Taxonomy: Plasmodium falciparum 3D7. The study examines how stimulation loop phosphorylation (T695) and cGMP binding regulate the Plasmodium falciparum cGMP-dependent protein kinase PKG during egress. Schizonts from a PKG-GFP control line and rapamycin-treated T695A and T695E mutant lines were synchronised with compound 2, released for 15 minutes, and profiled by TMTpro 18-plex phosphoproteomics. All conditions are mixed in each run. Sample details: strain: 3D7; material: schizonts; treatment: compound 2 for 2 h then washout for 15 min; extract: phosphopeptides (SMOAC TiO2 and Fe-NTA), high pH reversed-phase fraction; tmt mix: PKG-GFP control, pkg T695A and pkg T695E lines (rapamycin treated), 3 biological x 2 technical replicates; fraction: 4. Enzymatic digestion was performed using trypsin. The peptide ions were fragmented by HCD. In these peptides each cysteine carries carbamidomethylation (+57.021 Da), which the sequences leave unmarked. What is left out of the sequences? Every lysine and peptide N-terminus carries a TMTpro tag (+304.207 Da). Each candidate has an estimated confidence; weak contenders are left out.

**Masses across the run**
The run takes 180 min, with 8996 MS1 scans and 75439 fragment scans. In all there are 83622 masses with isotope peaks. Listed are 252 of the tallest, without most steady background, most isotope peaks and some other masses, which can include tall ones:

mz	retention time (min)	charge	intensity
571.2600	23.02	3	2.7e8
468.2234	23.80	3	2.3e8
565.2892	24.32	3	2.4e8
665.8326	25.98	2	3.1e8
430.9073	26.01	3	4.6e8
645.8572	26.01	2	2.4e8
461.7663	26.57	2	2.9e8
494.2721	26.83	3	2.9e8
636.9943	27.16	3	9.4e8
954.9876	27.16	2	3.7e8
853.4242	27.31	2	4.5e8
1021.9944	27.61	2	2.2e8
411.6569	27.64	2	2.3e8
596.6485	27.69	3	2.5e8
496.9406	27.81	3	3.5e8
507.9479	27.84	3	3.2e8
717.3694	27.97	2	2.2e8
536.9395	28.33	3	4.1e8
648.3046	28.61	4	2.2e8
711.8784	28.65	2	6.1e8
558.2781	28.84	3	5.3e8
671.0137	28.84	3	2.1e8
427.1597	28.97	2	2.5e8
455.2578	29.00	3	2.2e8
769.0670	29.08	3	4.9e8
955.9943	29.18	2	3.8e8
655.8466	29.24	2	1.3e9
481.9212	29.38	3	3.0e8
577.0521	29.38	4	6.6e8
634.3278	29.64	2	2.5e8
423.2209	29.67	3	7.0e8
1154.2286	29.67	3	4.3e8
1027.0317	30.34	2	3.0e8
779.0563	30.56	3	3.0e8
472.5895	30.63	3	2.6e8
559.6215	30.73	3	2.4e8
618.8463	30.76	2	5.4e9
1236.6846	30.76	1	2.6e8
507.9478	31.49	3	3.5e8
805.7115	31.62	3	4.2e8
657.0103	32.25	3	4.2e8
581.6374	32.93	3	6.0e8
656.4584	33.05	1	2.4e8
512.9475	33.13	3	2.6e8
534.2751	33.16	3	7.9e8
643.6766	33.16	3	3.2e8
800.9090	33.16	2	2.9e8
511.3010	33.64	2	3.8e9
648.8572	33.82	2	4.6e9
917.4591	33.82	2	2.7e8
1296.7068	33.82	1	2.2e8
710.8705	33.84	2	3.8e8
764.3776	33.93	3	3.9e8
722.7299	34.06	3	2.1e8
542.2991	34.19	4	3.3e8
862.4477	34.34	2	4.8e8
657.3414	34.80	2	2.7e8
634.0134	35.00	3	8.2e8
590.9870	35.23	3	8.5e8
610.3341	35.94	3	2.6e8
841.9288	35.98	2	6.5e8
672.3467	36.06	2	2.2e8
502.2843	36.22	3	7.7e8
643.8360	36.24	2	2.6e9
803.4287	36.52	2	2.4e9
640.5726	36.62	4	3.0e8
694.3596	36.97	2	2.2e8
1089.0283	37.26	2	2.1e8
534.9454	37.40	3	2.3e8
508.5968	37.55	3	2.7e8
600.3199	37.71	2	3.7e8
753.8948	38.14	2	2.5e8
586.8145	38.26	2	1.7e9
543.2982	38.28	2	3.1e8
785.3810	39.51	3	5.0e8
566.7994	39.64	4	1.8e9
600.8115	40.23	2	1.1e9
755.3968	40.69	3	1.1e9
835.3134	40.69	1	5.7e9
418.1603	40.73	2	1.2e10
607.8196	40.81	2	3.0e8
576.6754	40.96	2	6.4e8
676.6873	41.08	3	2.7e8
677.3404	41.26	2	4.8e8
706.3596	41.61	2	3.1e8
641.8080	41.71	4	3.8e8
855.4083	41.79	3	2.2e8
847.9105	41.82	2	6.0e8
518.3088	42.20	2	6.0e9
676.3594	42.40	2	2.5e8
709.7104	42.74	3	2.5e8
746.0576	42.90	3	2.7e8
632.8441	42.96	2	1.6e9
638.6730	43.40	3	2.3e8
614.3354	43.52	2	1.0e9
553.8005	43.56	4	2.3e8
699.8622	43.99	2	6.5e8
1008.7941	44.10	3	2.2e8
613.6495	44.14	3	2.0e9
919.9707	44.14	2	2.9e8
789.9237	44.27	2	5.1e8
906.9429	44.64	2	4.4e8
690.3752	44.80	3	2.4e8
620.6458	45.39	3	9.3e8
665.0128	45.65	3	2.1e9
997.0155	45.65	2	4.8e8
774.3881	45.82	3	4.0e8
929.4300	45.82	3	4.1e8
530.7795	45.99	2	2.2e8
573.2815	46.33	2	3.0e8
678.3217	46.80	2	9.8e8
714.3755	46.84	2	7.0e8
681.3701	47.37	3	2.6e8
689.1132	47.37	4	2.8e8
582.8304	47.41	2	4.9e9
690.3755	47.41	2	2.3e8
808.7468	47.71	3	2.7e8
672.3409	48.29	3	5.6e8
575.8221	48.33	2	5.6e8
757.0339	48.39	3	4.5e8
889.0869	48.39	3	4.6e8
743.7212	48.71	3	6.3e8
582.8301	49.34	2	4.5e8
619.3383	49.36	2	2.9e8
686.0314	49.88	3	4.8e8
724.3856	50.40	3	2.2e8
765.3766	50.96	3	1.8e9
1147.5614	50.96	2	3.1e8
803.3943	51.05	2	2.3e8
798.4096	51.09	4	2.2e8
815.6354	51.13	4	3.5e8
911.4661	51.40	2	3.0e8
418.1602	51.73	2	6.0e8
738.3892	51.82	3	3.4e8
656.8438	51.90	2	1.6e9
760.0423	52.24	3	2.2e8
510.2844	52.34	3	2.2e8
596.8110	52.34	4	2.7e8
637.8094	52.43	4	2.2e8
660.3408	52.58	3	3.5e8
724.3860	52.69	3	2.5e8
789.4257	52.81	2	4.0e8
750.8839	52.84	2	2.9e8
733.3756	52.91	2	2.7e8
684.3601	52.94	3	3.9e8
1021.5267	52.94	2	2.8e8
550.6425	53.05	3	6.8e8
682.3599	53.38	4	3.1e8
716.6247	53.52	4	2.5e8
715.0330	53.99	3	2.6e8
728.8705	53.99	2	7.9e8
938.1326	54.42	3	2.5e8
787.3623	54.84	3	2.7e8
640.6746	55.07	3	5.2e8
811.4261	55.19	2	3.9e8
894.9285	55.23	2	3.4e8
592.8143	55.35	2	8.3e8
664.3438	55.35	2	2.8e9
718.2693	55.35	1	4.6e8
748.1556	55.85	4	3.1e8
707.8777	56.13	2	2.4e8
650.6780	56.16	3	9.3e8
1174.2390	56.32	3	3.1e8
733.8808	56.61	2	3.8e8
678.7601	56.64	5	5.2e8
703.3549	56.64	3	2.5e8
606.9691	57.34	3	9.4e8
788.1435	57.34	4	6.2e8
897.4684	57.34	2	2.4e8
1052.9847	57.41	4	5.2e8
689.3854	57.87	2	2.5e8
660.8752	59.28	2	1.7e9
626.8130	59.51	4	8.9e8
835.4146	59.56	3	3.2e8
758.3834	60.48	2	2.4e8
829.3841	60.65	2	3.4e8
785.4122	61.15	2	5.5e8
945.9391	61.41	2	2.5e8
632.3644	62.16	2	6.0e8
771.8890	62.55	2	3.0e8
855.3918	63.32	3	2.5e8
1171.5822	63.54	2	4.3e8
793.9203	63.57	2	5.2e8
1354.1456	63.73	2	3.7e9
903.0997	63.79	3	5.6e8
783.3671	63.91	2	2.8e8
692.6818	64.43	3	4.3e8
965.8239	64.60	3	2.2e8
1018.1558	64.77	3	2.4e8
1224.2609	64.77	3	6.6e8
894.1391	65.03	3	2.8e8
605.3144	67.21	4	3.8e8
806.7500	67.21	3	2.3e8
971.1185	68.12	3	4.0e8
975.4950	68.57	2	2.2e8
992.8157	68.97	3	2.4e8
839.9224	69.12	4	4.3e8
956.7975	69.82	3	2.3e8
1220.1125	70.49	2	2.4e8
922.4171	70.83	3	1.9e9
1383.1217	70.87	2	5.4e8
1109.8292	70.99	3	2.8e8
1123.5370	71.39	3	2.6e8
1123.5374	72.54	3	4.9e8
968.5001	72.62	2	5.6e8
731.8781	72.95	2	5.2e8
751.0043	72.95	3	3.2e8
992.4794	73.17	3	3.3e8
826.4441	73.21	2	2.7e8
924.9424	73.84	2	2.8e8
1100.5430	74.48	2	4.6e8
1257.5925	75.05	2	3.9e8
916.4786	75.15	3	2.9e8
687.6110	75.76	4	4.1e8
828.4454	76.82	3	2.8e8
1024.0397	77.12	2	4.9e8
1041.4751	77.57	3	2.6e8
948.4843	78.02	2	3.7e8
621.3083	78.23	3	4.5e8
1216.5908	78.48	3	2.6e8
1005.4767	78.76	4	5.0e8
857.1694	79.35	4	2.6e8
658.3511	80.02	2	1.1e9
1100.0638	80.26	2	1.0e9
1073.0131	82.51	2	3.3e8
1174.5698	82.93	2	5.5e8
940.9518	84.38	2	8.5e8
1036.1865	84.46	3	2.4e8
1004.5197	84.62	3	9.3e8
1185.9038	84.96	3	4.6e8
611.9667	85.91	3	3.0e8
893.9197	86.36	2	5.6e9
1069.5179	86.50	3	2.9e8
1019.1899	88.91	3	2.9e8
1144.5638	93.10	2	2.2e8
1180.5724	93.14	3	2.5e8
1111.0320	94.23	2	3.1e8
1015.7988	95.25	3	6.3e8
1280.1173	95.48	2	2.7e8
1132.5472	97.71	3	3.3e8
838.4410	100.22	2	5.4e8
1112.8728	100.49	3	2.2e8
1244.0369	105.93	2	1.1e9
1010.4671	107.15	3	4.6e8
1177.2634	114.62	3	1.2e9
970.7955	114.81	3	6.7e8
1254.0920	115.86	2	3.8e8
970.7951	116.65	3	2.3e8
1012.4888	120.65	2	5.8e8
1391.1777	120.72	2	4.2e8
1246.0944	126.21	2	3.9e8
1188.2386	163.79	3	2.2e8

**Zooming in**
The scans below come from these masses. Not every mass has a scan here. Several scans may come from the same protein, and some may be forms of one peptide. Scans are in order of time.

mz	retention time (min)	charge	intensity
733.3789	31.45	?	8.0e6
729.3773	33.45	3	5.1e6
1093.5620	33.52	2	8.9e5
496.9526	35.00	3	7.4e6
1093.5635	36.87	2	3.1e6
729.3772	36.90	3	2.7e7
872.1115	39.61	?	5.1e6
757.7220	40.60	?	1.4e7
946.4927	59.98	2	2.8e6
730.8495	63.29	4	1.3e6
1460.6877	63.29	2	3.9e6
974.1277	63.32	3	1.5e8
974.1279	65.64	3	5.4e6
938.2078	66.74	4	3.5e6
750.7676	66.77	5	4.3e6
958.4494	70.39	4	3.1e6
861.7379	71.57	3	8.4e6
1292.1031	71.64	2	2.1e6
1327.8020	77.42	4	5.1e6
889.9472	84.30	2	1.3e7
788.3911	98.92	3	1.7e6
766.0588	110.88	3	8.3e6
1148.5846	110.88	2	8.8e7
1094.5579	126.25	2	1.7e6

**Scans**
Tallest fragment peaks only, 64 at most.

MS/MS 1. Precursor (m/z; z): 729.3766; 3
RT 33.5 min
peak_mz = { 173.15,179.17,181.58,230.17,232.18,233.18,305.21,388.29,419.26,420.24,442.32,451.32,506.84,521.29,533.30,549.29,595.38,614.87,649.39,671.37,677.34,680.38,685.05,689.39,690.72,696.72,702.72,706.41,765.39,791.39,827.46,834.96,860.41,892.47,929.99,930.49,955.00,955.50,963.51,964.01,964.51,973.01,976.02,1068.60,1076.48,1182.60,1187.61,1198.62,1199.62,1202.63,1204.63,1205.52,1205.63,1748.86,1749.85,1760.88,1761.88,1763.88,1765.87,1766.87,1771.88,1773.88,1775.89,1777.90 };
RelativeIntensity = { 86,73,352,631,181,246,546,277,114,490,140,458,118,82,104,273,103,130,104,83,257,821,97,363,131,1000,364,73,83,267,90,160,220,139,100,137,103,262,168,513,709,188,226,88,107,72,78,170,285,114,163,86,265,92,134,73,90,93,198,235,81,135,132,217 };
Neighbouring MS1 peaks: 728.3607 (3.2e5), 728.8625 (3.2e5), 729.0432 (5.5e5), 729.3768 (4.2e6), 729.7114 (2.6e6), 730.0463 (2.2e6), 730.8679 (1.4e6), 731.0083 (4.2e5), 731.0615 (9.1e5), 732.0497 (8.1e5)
Possible peptides:
#1 DEQNS[+79.9663]SEEKK - 95%
From: Uncharacterized protein (PF3D7_1025400, Q8IJF0)
Annotated peaks:
y1 451.32
y2(2+) 442.32
y3(2+) 506.84
y5(2+) 614.87
b1 420.24
b2 549.29
b3 677.34
b4 791.39
y6-H3PO4(2+) 649.39
y7-H3PO4(2+) 706.41
y9-NH3 1749.85
y9-H3PO4(2+) 834.96
b5-H3PO4 860.41
b7-H3PO4 1076.48
b8-H3PO4 1205.52
a2 521.29
parent-H3PO4(3+) 696.72
tag ion 305.21

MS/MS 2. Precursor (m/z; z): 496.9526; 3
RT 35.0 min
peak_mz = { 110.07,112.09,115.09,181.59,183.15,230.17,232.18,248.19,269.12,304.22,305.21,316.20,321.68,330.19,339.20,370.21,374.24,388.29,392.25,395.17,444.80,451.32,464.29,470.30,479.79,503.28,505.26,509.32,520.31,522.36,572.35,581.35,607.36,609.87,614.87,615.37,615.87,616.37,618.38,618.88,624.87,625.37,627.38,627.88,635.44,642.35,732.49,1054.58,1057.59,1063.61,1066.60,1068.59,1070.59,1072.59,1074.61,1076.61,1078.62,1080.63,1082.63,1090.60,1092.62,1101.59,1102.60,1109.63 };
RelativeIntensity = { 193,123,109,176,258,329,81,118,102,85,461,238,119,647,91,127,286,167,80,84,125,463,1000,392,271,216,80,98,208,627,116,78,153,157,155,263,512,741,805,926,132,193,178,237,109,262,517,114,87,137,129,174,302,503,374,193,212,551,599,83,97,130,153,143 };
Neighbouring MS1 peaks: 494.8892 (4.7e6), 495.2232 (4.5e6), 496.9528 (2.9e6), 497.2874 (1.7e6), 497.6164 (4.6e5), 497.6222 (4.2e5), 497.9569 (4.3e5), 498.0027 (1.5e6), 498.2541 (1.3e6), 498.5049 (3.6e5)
Possible peptides:
#1 S[+79.9663]ERPIAK - 99%
From: Uncharacterized protein (PF3D7_0913800, Q8I314)
Annotated peaks:
y1 451.32
y2 522.36
y3 635.44
y4 732.49
y5(2+) 444.80
y6(2+) 509.32
b2-H3PO4 503.28
b3-H3PO4(2+) 330.19
parent-H3PO4(3+) 464.29
R-NH3 immonium 112.09
tag ion 305.21

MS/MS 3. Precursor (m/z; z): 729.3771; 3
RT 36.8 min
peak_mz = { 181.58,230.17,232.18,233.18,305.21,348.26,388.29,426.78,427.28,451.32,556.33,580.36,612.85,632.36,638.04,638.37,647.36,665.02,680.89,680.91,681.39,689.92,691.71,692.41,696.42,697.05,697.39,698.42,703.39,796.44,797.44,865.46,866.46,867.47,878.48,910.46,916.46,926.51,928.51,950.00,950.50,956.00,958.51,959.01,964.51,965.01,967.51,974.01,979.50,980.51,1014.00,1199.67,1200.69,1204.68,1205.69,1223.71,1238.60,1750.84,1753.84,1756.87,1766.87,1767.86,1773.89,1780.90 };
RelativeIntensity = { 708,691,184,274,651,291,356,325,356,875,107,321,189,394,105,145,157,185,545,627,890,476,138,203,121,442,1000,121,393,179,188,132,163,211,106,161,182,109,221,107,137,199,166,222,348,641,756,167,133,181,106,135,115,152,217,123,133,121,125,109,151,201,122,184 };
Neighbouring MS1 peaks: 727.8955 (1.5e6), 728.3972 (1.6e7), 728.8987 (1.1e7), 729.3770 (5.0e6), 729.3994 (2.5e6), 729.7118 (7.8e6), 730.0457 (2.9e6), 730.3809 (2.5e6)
Possible peptides:
#1 KDEQNS[+79.9663]SEEK - 85%
#2 KDEQNSS[+79.9663]EEK - 5%
The doubt is over which residue is modified.
From: Uncharacterized protein (PF3D7_1025400, Q8IJF0)
Annotated peaks, assuming the first:
y1 451.32
y2 580.36
y4 796.44
b2(2+) 426.78
y5-H3PO4 865.46
y6-H3PO4 979.50
b5-H2O 1205.69
tag ion 305.21
b2(2+) M+1 427.28

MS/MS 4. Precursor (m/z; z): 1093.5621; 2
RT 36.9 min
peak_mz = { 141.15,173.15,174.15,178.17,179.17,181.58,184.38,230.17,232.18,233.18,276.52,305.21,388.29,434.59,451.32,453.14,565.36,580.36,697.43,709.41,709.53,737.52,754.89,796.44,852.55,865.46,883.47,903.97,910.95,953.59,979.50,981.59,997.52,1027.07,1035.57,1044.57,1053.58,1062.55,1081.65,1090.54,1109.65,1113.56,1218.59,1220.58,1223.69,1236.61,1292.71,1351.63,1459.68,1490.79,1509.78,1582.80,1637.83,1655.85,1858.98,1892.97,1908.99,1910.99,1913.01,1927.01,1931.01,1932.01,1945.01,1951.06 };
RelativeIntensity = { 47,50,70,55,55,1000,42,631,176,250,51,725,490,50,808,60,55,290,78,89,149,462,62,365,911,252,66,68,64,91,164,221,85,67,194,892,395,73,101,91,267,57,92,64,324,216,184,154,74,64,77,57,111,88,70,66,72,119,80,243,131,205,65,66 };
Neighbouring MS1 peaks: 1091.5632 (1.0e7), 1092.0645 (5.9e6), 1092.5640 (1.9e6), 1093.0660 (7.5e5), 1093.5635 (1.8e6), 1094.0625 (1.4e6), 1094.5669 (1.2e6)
Same neutral mass as scan 3, at another charge and at about the same time. Recurring here: that scan's y1, y2 and y4.
Possible peptides:
#1 KDEQNS[+79.9663]SEEK - 98%
From: Uncharacterized protein (PF3D7_1025400, Q8IJF0)
Annotated peaks:
y1 451.32
y2 580.36
y3 709.41
y4 796.44
b1 737.52
b2 852.55
b3 981.59
b4 1109.65
b5 1223.69
y5-H3PO4 865.46
y6-H3PO4 979.50
y8-H3PO4 1236.61
y9-H3PO4 1351.63
b6-H3PO4 1292.71
b8-H3PO4(2+) 754.89
b9-H3PO4 1637.83
a1 709.53
a3 953.59
a4 1081.65
parent-H3PO4(2+) 1044.57
tag ion 305.21

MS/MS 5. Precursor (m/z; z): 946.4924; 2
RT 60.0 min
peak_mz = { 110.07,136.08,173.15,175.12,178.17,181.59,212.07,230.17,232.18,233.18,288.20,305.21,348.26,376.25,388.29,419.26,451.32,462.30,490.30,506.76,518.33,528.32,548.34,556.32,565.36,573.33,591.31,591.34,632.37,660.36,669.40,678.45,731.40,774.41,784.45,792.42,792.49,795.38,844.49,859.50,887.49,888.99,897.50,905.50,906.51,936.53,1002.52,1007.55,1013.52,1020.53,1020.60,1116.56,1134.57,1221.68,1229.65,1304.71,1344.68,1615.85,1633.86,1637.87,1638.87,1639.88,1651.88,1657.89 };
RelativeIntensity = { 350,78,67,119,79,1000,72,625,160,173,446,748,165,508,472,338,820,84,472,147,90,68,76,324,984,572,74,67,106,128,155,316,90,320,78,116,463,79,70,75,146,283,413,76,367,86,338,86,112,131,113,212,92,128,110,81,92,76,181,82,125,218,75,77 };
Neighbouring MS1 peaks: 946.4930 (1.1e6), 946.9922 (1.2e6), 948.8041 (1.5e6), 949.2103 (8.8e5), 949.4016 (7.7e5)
Possible peptides:
#1 ANT[+79.9663]SNIDNINK - 55%
#2 ANTS[+79.9663]NIDNINK - 40%
The doubt is over which residue is modified.
From: Uncharacterized protein (PF3D7_1136000, Q8II04)
Annotated peaks, assuming the first:
y1 451.32
y2 565.36
y3 678.45
y4 792.49
y6 1020.60
y8 1221.68
b1 376.25
b2 490.30
y2-NH3 548.34
y9-H3PO4 1304.71
b3-H3PO4 573.33
b4-H3PO4 660.36
b5-H3PO4 774.41
b6-H3PO4 887.49
b7-H3PO4 1002.52
b8-H3PO4 1116.56
b9-H3PO4 1229.65
a1 348.26
a2 462.30
parent-H3PO4(2+) 897.50
tag ion 305.21

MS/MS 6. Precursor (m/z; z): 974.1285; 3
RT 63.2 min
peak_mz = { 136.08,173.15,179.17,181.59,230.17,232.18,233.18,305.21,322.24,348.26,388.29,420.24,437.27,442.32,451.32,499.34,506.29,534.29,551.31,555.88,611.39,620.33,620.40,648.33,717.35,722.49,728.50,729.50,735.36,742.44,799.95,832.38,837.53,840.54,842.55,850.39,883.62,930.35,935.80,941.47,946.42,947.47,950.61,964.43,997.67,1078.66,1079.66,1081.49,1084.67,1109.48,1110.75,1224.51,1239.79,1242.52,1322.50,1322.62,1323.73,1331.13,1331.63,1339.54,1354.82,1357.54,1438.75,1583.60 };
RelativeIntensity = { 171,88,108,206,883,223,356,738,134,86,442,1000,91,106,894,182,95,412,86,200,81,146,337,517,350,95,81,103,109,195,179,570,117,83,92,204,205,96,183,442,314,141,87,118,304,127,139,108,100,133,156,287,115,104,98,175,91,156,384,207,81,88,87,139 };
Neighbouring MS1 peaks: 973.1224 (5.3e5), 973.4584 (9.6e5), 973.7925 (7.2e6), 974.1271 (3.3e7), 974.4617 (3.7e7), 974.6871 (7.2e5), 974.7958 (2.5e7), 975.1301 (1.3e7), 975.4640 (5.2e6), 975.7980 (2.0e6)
Possible peptides:
#1 DNNS[+79.9663]DNYDDEDELNKK - 98%
From: Phosducin-like protein 1, putative (PF3D7_0516400, Q8I3U4)
Annotated peaks:
y1 451.32
y2 883.62
y2(2+) 442.32
y3 997.67
y3(2+) 499.34
y4 1110.75
y4(2+) 555.88
y5 1239.79
y5(2+) 620.40
y6 1354.82
y7(2+) 742.44
y8(2+) 799.95
b1 420.24
b2 534.29
b3 648.33
b5 930.35
y5-H2O(2+) 611.39
b4-H3PO4 717.35
b5-H3PO4 832.38
b6-H3PO4 946.42
b7-H3PO4 1109.48
b8-H3PO4 1224.51
b9-H3PO4 1339.54
b11-H3PO4 1583.60
a2 506.29
a3 620.33
parent-H3PO4(3+) 941.47
Y immonium 136.08
tag ion 305.21

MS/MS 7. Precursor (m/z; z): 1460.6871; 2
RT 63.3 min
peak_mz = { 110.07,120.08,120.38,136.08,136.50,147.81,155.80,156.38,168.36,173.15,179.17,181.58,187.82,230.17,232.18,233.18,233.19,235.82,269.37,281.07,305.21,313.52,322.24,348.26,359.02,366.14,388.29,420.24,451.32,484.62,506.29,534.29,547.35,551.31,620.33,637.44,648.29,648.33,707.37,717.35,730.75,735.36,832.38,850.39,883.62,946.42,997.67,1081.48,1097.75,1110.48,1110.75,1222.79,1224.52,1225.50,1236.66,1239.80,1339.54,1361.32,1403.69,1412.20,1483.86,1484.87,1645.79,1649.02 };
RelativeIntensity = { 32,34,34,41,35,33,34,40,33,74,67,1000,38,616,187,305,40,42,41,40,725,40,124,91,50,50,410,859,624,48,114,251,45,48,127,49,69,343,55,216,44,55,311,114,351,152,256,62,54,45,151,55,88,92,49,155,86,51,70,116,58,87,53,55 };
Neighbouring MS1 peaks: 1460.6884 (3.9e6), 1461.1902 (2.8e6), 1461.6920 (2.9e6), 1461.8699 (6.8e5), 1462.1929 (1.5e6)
Same neutral mass as scan 6, at another charge and at about the same time. The peaks in common include that scan's b1, b2, b3, y1, y2, y3, y4 and y5.
Possible peptides:
#1 DNNS[+79.9663]DNYDDEDELNKK - 99%
From: Phosducin-like protein 1, putative (PF3D7_0516400, Q8I3U4)
Annotated peaks:
y1 451.32
y2 883.62
y3 997.67
y4 1110.75
y5 1239.80
y7 1483.86
b1 420.24
b2 534.29
b3 648.33
b4-H3PO4 717.35
b5-H3PO4 832.38
b6-H3PO4 946.42
b8-H3PO4 1224.52
b9-H3PO4 1339.54
a2 506.29
a3 620.33
NK internal 547.35
Y immonium 136.08
tag ion 305.21
y7 M+1 1484.87

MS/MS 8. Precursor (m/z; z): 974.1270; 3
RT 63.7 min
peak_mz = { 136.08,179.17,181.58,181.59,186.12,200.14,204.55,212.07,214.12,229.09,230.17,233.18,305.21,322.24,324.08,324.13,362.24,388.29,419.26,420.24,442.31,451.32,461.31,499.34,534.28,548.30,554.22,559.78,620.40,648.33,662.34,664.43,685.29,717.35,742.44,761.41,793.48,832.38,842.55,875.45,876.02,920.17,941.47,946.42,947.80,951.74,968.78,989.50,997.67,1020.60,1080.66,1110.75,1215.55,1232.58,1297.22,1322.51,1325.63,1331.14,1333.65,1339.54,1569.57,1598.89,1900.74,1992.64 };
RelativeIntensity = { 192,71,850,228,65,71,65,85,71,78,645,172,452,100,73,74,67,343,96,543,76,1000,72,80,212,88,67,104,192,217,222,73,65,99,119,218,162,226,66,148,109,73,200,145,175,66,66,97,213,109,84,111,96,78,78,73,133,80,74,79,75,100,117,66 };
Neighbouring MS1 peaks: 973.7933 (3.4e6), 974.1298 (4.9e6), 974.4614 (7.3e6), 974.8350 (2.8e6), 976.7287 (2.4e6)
The same neutral mass as scan 7, in a different charge state and at about the same time. The peaks in common include that scan's b1, b2, b3, y1, y3 and y4.
Possible peptides:
#1 DNNS[+79.9663]DNYDDEDELNKK - 99%
From: Phosducin-like protein 1, putative (PF3D7_0516400, Q8I3U4)
Annotated peaks:
y1 451.32
y2(2+) 442.31
y3 997.67
y3(2+) 499.34
y4 1110.75
y5(2+) 620.40
y7(2+) 742.44
y8 1598.89
b1 420.24
b2 534.28
b3 648.33
b4-H3PO4 717.35
b5-H3PO4 832.38
b6-H3PO4 946.42
b9-H3PO4 1339.54
parent-H3PO4(3+) 941.47
Y immonium 136.08
tag ion 305.21

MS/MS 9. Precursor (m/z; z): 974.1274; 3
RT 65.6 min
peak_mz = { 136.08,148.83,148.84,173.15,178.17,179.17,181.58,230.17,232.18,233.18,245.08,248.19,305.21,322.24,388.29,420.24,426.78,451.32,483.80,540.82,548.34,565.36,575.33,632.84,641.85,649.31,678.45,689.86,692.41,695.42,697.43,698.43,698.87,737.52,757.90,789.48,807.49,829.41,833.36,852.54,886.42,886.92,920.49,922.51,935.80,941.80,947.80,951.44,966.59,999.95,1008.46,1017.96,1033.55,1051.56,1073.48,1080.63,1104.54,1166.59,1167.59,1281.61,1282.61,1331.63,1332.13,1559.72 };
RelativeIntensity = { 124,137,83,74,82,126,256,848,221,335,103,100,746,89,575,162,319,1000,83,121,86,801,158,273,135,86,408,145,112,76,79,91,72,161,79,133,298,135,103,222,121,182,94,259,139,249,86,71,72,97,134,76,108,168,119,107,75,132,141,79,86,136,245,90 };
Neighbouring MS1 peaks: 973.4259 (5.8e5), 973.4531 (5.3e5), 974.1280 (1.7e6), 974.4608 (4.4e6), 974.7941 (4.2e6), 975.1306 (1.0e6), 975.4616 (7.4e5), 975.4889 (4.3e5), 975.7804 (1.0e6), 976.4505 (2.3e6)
Possible peptides:
#1 KDNNS[+79.9663]DNYDDEDELNK - 99%
From: Phosducin-like protein 1, putative (PF3D7_0516400, Q8I3U4)
Annotated peaks:
y1 451.32
y2 565.36
y3 678.45
y4 807.49
y5 922.51
y6 1051.56
y7 1166.59
y8 1281.61
b1 737.52
b2 852.54
b2(2+) 426.78
b3 966.59
b3(2+) 483.80
b4 1080.63
b4(2+) 540.82
y2-NH3 548.34
y4-H2O 789.48
y6-H2O 1033.55
b5-H3PO4(2+) 575.33
b6-H3PO4(2+) 632.84
b7-H3PO4(2+) 689.86
b10-H3PO4(2+) 886.42
b12-H3PO4(2+) 1008.46
DE internal 245.08
Y immonium 136.08
tag ion 305.21
b10-H3PO4(2+) M+1 886.92
y7 M+1 1167.59
y8 M+1 1282.61

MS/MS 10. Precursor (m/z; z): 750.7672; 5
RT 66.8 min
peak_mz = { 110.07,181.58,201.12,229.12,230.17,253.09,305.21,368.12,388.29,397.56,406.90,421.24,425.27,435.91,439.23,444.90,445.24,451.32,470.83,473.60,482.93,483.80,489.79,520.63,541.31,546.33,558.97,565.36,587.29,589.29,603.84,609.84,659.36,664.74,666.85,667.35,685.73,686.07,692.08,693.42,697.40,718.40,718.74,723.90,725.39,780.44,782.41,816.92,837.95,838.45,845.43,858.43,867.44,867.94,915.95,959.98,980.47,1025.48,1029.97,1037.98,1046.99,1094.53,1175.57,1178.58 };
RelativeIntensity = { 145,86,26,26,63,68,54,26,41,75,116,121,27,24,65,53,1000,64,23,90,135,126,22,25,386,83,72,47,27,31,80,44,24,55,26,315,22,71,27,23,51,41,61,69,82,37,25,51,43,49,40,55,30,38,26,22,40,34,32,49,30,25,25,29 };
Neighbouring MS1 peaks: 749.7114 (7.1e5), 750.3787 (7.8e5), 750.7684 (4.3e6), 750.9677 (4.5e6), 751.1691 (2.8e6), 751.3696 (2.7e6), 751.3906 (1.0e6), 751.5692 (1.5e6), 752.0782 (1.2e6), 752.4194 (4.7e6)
Possible peptides:
#1 KNDDHDIIDEDTS[+79.9663]NNEDLERQNK - 90%
#2 KNDDHDIIDEDT[+79.9663]SNNEDLERQNK - 10%
The doubt is over which residue is modified.
From: Uncharacterized protein (PF3D7_1025400, Q8IJF0)
Annotated peaks, assuming the first:
y1 451.32
y2 565.36
y3 693.42
y4(2+) 425.27
y5(2+) 489.79
y6(2+) 546.33
y7(2+) 603.84
y9(2+) 725.39
y10(2+) 782.41
b3(2+) 483.80
b4(2+) 541.31
b5(2+) 609.84
b5(3+) 406.90
b6(2+) 667.35
b6(3+) 445.24
b7(2+) 723.90
b7(3+) 482.93
b8(2+) 780.44
b8(3+) 520.63
b9(2+) 837.95
b9(3+) 558.97
b11(2+) 959.98
y8-H2O(2+) 659.36
y11-H3PO4(2+) 816.92
y12-H3PO4(2+) 867.44
y15-H3PO4(2+) 1046.99
DI-CO internal 201.12
DI internal 229.12
DH internal 253.09
DDH internal 368.12
H immonium 110.07
tag ion 305.21
b9(2+) M+1 838.45
y12-H3PO4(2+) M+1 867.94

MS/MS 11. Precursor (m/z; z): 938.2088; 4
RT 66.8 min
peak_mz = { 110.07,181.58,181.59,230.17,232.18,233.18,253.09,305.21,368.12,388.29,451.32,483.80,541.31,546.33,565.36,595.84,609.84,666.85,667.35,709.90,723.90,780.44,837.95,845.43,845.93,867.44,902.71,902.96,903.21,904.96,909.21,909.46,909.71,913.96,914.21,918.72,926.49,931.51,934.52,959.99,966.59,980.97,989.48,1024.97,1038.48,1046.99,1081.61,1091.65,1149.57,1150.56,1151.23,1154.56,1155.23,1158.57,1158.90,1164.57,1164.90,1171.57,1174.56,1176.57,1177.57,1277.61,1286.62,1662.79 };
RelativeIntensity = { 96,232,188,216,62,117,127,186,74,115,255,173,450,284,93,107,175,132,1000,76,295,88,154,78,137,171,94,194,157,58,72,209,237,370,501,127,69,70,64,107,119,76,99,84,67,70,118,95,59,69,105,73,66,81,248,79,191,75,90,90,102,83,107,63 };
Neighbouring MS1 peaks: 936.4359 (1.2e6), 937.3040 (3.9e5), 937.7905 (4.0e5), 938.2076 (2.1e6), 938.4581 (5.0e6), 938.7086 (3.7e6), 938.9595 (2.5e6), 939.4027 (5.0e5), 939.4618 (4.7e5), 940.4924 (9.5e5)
Same neutral mass as scan 10, in a different charge state and at about the same time. Shared peaks include scan 10's b6(2+), b7(2+), b8(2+), b9(2+), b11(2+), y1, y2 and y6(2+).
Possible peptides:
#1 KNDDHDIIDEDTS[+79.9663]NNEDLERQNK - 75%
#2 KNDDHDIIDEDT[+79.9663]SNNEDLERQNK - 25%
The doubt is over which residue is modified.
From: Uncharacterized protein (PF3D7_1025400, Q8IJF0)
Annotated peaks, assuming the first:
y1 451.32
y2 565.36
y6 1091.65
y6(2+) 546.33
b3 966.59
b3(2+) 483.80
b4 1081.61
b4(2+) 541.31
b5(2+) 609.84
b6(2+) 667.35
b7(2+) 723.90
b8(2+) 780.44
b9(2+) 837.95
b11(2+) 959.99
y12-H3PO4(2+) 867.44
y14-H3PO4(2+) 989.48
y15-H3PO4(2+) 1046.99
DH internal 253.09
DDH internal 368.12
H immonium 110.07
tag ion 305.21

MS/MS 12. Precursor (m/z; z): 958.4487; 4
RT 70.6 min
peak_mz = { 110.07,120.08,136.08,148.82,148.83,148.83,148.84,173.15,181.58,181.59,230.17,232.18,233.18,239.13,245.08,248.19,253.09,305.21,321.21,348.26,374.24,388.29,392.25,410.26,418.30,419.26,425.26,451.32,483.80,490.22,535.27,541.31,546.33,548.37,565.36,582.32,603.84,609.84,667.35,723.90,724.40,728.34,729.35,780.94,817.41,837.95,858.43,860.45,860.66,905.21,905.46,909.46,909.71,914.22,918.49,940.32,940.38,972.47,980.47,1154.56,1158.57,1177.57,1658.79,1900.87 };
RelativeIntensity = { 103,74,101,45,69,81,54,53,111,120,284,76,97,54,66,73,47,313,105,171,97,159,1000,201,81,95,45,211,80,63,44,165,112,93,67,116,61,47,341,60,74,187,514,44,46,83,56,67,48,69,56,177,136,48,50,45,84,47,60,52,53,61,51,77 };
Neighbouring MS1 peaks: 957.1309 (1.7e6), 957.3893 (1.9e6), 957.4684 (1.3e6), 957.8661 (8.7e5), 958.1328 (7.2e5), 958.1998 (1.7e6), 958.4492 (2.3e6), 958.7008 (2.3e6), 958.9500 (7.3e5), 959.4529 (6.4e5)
Possible peptides:
#1 KNDDHDIIDEDT[+79.9663]S[+79.9663]NNEDLERQNK picked at isotope +1 - 75%
#2 KNDDHDIIDEDT[+79.9663]S[+79.9663]N[+0.9840]NEDLERQNK - 15%
#3 KNDDHDIIDEDT[+79.9663]S[+79.9663]NN[+0.9840]EDLERQNK - 10%
Either deamidation, or the instrument picked a heavier isotope.
From: Uncharacterized protein (PF3D7_1025400, Q8IJF0)
Annotated peaks, assuming the first:
y1 451.32
y2 565.36
y4(2+) 425.26
y6(2+) 546.33
y7(2+) 603.84
b3(2+) 483.80
b4(2+) 541.31
b5(2+) 609.84
b6(2+) 667.35
b7(2+) 723.90
b9(2+) 837.95
H immonium 110.07
tag ion 305.21
b7(2+) M+1 724.40

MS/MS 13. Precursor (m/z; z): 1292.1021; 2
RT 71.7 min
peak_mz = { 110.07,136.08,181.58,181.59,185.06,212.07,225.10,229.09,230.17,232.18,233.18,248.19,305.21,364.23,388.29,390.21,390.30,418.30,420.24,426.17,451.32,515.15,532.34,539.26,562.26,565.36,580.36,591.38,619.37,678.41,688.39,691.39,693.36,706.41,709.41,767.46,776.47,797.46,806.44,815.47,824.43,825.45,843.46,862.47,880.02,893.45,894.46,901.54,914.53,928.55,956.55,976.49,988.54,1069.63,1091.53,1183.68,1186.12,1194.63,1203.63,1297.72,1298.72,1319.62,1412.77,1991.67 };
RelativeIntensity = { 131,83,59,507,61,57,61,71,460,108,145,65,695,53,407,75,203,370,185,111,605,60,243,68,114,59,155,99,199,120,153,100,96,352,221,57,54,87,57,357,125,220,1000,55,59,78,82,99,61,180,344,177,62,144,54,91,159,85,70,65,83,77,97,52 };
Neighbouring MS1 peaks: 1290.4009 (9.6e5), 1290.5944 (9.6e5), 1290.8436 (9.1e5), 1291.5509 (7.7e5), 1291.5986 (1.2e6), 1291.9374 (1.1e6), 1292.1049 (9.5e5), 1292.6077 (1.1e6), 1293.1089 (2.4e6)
Possible peptides:
#1 LNSSHIINNNT[+79.9663]S[+79.9663]DEEK - 99%
From: SDE2-like domain-containing protein (PF3D7_0603000, C6KSN0)
Annotated peaks:
y1 451.32
y2 580.36
y3 709.41
y4 824.43
b1 418.30
b2 532.34
b3 619.37
b4 706.41
b5 843.46
b6 956.55
b7 1069.63
b8 1183.68
b9 1297.72
y3-H2O 691.39
y5-H3PO4 893.45
b4-H2O 688.39
b5-H2O 825.45
a1 390.30
a3 591.38
a4 678.41
a5 815.47
a6 928.55
SH internal 225.10
NN internal 229.09
HII internal 364.23
NSSH internal 426.17
H immonium 110.07
tag ion 305.21
y5-H3PO4 M+1 894.46
b9 M+1 1298.72

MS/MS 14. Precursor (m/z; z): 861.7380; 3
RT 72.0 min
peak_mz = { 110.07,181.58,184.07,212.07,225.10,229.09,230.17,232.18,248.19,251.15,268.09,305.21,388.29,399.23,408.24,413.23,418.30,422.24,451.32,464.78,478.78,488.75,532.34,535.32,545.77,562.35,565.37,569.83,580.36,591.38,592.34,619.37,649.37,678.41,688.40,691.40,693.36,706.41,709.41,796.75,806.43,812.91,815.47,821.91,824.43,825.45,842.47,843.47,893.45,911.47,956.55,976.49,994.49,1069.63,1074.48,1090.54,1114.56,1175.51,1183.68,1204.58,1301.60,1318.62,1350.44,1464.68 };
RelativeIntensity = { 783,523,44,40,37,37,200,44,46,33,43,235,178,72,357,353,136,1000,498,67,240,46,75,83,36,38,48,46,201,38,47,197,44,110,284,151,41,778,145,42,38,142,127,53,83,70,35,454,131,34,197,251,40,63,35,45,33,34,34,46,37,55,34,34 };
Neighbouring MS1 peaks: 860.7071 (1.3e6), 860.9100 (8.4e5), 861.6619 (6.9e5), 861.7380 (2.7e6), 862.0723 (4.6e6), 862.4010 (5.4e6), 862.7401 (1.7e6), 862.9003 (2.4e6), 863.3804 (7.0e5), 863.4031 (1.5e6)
Same neutral mass as scan 13, at another charge and at about the same time. The peaks in common include that scan's b5, b6, b7, b8, y1, y2, y3 and y4.
Possible peptides:
#1 LNSSHIINNNT[+79.9663]S[+79.9663]DEEK - 99%
From: SDE2-like domain-containing protein (PF3D7_0603000, C6KSN0)
Annotated peaks:
y1 451.32
y2 580.36
y3 709.41
y4 824.43
b1 418.30
b2 532.34
b3 619.37
b4 706.41
b5 843.47
b5(2+) 422.24
b6 956.55
b6(2+) 478.78
b7 1069.63
b7(2+) 535.32
b8 1183.68
b8(2+) 592.34
b9(2+) 649.37
y2-H2O 562.35
y3-H2O 691.40
y5-H3PO4 893.45
b4-H2O 688.40
b5-H2O 825.45
b5-H2O(2+) 413.23
a3 591.38
a4 678.41
a5 815.47
SH internal 225.10
NN internal 229.09
HI internal 251.15
H immonium 110.07
tag ion 305.21

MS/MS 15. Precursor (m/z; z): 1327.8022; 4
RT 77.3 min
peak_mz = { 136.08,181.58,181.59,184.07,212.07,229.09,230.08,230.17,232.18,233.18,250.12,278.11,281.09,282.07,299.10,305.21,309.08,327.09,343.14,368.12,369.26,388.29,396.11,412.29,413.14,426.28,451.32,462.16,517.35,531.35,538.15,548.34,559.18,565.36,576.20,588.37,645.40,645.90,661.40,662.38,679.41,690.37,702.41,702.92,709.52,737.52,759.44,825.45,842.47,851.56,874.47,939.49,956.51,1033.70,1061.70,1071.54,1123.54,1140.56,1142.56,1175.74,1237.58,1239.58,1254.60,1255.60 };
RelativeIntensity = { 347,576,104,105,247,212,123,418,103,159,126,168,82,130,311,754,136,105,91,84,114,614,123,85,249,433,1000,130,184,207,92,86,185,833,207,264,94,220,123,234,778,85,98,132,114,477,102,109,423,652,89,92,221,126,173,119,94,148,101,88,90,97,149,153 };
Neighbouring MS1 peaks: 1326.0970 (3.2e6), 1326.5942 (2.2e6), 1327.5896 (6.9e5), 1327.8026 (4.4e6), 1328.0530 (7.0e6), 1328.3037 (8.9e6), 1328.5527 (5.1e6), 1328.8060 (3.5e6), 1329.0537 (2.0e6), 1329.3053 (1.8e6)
Possible peptides:
#1 KNPLNNNNNDDDDNNNDDNNNNYNS[+79.9663]DNYNS[+79.9663]DNYNNK - 70%
#2 KNPLNNNNNDDDDNNNDDNNNNY[+79.9663]NSDNYNS[+79.9663]DNYNNK - 15%
The doubt is over which residue is modified.
From: Phosducin-like protein 1, putative (PF3D7_0516400, Q8I3U4)
Annotated peaks, assuming the first:
y1 451.32
y2 565.36
y3 679.41
y4 842.47
y5 956.51
y6 1071.54
b1 737.52
b1(2+) 369.26
b2 851.56
b2(2+) 426.28
b4 1061.70
b4(2+) 531.35
b5 1175.74
b5(2+) 588.37
b6(2+) 645.40
b7(2+) 702.41
b8(2+) 759.44
y2-NH3 548.34
y3-H2O 661.40
y3-NH3 662.38
y4-NH3 825.45
y5-NH3 939.49
y7-H3PO4 1140.56
y8-H3PO4 1254.60
a1 709.52
a4 1033.70
NN internal 229.09
ND internal 230.08
NY-CO internal 250.12
NY internal 278.11
NNN internal 343.14
Y immonium 136.08
tag ion 305.21
b7(2+) M+1 702.92
y8-H3PO4 M+1 1255.60

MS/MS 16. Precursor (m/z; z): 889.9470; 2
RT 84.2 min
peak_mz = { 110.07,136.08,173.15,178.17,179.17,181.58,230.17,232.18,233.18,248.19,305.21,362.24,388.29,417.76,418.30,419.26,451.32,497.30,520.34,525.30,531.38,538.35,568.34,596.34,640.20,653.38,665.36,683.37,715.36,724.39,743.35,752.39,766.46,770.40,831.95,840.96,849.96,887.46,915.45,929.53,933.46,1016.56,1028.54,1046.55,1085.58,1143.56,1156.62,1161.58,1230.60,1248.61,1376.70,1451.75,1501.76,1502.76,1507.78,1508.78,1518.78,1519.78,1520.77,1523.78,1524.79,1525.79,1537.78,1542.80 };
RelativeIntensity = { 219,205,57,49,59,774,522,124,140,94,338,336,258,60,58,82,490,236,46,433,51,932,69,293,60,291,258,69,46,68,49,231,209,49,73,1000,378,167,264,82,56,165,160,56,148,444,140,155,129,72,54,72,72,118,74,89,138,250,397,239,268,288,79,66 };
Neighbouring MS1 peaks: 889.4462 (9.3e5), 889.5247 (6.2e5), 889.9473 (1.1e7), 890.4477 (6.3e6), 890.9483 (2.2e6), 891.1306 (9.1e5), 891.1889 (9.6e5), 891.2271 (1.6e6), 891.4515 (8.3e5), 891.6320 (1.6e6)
Possible peptides:
#1 GYAS[+79.9663]SYLDSK - 50%
#2 GYASS[+79.9663]YLDSK - 50%
The doubt is over which residue is modified.
From: Phosducin-like protein 1, putative (PF3D7_0516400, Q8I3U4)
Annotated peaks, assuming the first:
y1 451.32
y2 538.35
y3 653.38
y4 766.46
y5 929.53
y6 1016.56
b1 362.24
b2 525.30
b3 596.34
y2-H2O 520.34
y7-H3PO4 1085.58
y8-H3PO4 1156.62
b4-H3PO4 665.36
b5-H3PO4 752.39
b6-H3PO4 915.45
b7-H3PO4 1028.54
b8-H3PO4 1143.56
b9-H3PO4 1230.60
a2 497.30
a3 568.34
parent-H3PO4(2+) 840.96
Y immonium 136.08
tag ion 305.21

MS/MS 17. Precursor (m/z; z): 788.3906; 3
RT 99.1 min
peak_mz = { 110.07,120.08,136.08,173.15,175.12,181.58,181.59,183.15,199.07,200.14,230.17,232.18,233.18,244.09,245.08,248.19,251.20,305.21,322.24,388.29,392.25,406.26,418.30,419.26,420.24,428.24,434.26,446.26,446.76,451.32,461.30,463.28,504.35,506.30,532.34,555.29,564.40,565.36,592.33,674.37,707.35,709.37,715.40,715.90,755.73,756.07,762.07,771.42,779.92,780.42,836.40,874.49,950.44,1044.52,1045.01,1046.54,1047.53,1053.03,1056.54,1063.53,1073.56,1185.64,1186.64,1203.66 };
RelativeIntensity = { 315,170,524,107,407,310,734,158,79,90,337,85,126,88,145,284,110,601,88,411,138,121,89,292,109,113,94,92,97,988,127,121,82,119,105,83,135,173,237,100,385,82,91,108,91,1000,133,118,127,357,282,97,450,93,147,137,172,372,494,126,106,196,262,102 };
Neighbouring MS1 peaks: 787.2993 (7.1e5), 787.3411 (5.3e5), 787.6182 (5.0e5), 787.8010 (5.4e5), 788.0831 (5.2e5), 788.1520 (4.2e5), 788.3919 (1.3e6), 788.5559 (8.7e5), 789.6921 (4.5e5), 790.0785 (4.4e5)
Possible peptides:
#1 SAEDENILS[+79.9663]ESIFVNRR - 95%
From: Uncharacterized protein (PF3D7_1136000, Q8II04)
Annotated peaks:
y1 175.12
y7(2+) 446.26
b1 392.25
b2 463.28
b3 592.33
b4 707.35
b5 836.40
b6 950.44
b7 1063.53
y3-NH3 428.24
y5-NH3 674.37
y7-NH3 874.49
y12-H3PO4(2+) 715.40
y13-H3PO4(2+) 779.92
parent-H3PO4(3+) 755.73
F immonium 120.08
tag ion 305.21
y7(2+) M+1 446.76
y12-H3PO4(2+) M+1 715.90

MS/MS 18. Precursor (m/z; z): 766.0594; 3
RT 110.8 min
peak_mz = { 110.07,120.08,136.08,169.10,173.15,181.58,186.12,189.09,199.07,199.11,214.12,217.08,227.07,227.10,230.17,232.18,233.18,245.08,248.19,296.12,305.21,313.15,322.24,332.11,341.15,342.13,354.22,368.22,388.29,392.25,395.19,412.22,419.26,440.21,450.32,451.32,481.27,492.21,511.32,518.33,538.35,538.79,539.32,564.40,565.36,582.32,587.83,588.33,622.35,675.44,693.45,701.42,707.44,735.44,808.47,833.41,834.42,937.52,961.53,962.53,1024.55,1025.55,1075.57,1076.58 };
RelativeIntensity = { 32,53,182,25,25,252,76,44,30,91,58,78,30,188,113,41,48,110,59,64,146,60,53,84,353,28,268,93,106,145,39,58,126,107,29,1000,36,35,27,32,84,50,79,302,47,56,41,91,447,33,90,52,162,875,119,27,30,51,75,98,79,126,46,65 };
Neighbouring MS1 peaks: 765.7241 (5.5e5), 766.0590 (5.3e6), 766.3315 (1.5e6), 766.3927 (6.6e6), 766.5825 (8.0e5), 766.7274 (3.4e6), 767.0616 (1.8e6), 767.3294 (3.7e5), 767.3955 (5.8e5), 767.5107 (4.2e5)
Possible peptides:
#1 SFT[+79.9663]LPENVSEDEIK - 99%
From: Small heat shock protein, putative (PF3D7_1304500, Q8IES0)
Annotated peaks:
y1 451.32
y2 564.40
y3 693.45
y4 808.47
y5 937.52
y6 1024.55
b1 392.25
b2 539.32
b4 833.41
y3-H2O 675.44
b3-H3PO4 622.35
b4-H3PO4 735.44
b6-H3PO4 961.53
b7-H3PO4 1075.57
a2 511.32
NV-CO internal 186.12
SE-CO internal 189.09
SE-H2O internal 199.07
PE-CO internal 199.11
NV internal 214.12
SE internal 217.08
ED-H2O internal 227.07
PE internal 227.10
ED internal 245.08
SED internal 332.11
PEN internal 341.15
PENV internal 440.21
F immonium 120.08
tag ion 305.21

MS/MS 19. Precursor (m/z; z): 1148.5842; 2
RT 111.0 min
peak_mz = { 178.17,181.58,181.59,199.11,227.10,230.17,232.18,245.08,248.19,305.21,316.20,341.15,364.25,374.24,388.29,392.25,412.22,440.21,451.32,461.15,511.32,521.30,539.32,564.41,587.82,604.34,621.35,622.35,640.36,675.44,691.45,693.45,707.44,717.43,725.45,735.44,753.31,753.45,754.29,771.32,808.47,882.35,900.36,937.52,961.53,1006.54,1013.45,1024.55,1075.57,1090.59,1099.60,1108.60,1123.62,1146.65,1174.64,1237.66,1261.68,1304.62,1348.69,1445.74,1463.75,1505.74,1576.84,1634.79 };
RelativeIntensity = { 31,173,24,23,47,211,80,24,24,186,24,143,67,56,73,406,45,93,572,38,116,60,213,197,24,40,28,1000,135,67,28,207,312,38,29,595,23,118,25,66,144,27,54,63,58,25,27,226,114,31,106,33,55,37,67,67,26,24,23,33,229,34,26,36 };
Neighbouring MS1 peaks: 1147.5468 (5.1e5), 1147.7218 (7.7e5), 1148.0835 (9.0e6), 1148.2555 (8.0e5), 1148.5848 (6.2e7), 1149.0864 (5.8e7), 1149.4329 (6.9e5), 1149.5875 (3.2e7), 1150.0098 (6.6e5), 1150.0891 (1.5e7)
Same neutral mass as scan 18, at another charge and at about the same time. Shared peaks include scan 18's b1, b2, y1, y2, y3, y4, y5 and y6.
Possible peptides:
#1 SFT[+79.9663]LPENVSEDEIK - 98%
From: Small heat shock protein, putative (PF3D7_1304500, Q8IES0)
Annotated peaks:
y1 451.32
y2 564.41
y3 693.45
y4 808.47
y5 937.52
y6 1024.55
y7 1123.62
y8 1237.66
y10 1463.75
y11 1576.84
b1 392.25
b2 539.32
y3-H2O 675.44
y6-H2O 1006.54
y9-H2O 1348.69
y10-H2O 1445.74
b2-H2O 521.30
b3-H3PO4 622.35
b4-H3PO4 735.44
b6-H3PO4 961.53
b7-H3PO4 1075.57
b8-H3PO4 1174.64
b9-H3PO4 1261.68
b11-H3PO4 1505.74
b12-H3PO4 1634.79
a1 364.25
a2 511.32
parent-H3PO4(2+) 1099.60
PE-CO internal 199.11
PE internal 227.10
ED internal 245.08
PEN internal 341.15
PENV internal 440.21
SEDE internal 461.15
tag ion 305.21

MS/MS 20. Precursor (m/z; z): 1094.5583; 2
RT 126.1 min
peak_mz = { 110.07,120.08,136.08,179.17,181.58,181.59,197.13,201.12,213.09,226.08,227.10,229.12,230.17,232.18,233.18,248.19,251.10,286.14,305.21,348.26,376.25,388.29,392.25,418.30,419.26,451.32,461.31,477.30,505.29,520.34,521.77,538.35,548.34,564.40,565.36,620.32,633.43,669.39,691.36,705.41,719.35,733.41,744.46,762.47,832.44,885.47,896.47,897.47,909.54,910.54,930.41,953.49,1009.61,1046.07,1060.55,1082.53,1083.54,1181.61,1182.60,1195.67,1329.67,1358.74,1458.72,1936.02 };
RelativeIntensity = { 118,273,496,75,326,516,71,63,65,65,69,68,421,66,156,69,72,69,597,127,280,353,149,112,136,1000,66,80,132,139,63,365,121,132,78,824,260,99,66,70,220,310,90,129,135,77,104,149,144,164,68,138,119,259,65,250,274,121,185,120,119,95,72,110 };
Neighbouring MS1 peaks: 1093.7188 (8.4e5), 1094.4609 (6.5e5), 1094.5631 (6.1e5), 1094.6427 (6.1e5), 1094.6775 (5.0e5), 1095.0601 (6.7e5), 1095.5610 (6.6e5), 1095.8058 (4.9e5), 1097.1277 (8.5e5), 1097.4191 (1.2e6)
Possible peptides:
#1 AEDIYGEVFEIS[+79.9663]K - 99%
From: Phosducin-like protein 1, putative (PF3D7_0516400, Q8I3U4)
Annotated peaks:
y1 451.32
b1 376.25
b2 505.29
b3 620.32
b4 733.41
b5 896.47
b6 953.49
b7 1082.53
b8 1181.61
y2-H3PO4 520.34
y3-H3PO4 633.43
y4-H3PO4 762.47
y5-H3PO4 909.54
y9-H2O(2+) 719.35
a1 348.26
a2 477.30
a4 705.41
DI-CO internal 201.12
DI internal 229.12
GEV internal 286.14
F immonium 120.08
Y immonium 136.08
tag ion 305.21
y5-H3PO4 M+1 910.54
b7 M+1 1083.54

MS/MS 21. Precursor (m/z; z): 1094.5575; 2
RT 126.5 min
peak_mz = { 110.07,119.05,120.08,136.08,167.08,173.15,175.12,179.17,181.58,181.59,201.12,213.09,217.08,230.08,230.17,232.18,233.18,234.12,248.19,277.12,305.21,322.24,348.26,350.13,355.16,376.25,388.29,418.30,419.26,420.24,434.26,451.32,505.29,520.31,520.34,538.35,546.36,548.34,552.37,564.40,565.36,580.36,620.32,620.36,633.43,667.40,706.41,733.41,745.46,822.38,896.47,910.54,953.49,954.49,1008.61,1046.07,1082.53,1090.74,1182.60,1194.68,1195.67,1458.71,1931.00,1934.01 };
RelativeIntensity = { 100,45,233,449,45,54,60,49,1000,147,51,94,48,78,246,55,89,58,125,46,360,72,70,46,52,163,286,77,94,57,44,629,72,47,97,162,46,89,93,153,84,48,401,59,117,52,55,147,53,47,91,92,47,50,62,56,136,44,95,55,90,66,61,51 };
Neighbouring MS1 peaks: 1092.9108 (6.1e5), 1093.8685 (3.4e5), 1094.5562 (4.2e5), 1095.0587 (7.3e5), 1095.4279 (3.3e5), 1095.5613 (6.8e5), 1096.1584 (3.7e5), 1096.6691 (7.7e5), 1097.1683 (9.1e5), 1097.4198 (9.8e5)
Same precursor as scan 20 and at about the same time. Shared peaks include that scan's b1, b2, b3, b4, b5, b6, b7 and y1.
Possible peptides:
#1 AEDIYGEVFEIS[+79.9663]K - 99%
From: Phosducin-like protein 1, putative (PF3D7_0516400, Q8I3U4)
Annotated peaks:
y1 451.32
b1 376.25
b2 505.29
b3 620.32
b4 733.41
b5 896.47
b6 953.49
b7 1082.53
y2-H3PO4 520.34
y3-H3PO4 633.43
y6-H3PO4 1008.61
y8-H3PO4 1194.68
a1 348.26
YGE internal 350.13
F immonium 120.08
Y immonium 136.08
tag ion 305.21
b6 M+1 954.49

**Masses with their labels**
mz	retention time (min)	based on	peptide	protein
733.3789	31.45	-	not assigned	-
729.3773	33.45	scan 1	DEQNS[+79.9663]SEEKK	Uncharacterized protein (Q8IJF0)
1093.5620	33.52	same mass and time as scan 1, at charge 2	DEQNS[+79.9663]SEEKK	Uncharacterized protein (Q8IJF0)
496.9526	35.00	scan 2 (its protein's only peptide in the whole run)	S[+79.9663]ERPIAK	Uncharacterized protein (Q8I314) (rests on one peptide)
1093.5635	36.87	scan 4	KDEQNS[+79.9663]SEEK	Uncharacterized protein (Q8IJF0)
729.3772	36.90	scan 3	KDEQNS[+79.9663]SEEK (site uncertain)	Uncharacterized protein (Q8IJF0)
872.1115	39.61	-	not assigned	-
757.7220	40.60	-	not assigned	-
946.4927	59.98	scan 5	ANT[+79.9663]SNIDNINK (site uncertain)	Uncharacterized protein (Q8II04)
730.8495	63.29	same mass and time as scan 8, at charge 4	DNNS[+79.9663]DNYDDEDELNKK	Phosducin-like protein 1, putative (Q8I3U4)
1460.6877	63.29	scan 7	DNNS[+79.9663]DNYDDEDELNKK	Phosducin-like protein 1, putative (Q8I3U4)
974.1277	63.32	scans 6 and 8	DNNS[+79.9663]DNYDDEDELNKK	Phosducin-like protein 1, putative (Q8I3U4)
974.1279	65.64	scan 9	KDNNS[+79.9663]DNYDDEDELNK	Phosducin-like protein 1, putative (Q8I3U4)
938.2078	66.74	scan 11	KNDDHDIIDEDTS[+79.9663]NNEDLERQNK (site uncertain)	Uncharacterized protein (Q8IJF0)
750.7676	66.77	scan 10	KNDDHDIIDEDTS[+79.9663]NNEDLERQNK (site uncertain)	Uncharacterized protein (Q8IJF0)
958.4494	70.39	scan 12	KNDDHDIIDEDT[+79.9663]S[+79.9663]NNEDLERQNK picked at isotope +1 (uncertain)	Uncharacterized protein (Q8IJF0)
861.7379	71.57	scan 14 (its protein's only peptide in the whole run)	LNSSHIINNNT[+79.9663]S[+79.9663]DEEK	SDE2-like domain-containing protein (C6KSN0) (rests on one peptide)
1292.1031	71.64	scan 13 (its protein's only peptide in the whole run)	LNSSHIINNNT[+79.9663]S[+79.9663]DEEK	SDE2-like domain-containing protein (C6KSN0) (rests on one peptide)
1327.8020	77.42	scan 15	KNPLNNNNNDDDDNNNDDNNNNYNS[+79.9663]DNYNS[+79.9663]DNYNNK (site uncertain)	Phosducin-like protein 1, putative (Q8I3U4)
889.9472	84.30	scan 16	GYAS[+79.9663]SYLDSK (site uncertain)	Phosducin-like protein 1, putative (Q8I3U4)
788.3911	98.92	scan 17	SAEDENILS[+79.9663]ESIFVNRR	Uncharacterized protein (Q8II04)
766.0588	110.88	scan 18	SFT[+79.9663]LPENVSEDEIK	Small heat shock protein, putative (Q8IES0)
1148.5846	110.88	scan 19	SFT[+79.9663]LPENVSEDEIK	Small heat shock protein, putative (Q8IES0)
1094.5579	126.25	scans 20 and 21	AEDIYGEVFEIS[+79.9663]K	Phosducin-like protein 1, putative (Q8I3U4)

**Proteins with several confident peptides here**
- Scans 1, 3, 4, 10, 11 and 12: 3 peptides of Uncharacterized protein (PF3D7_1025400, Q8IJF0). These scans cover residues 1130-1152 and 1330-1340 of its 1358 residues.
- Scans 5 and 17: 2 peptides of Uncharacterized protein (PF3D7_1136000, Q8II04). These scans cover residues 952-962 and 2906-2922 of its 3468 residues.
- Scans 6, 7, 8, 9, 15, 16, 20 and 21: 5 peptides of Phosducin-like protein 1, putative (PF3D7_0516400, Q8I3U4). These scans cover residues 89-101, 114-149, 263-279 and 320-329 of its 335 residues.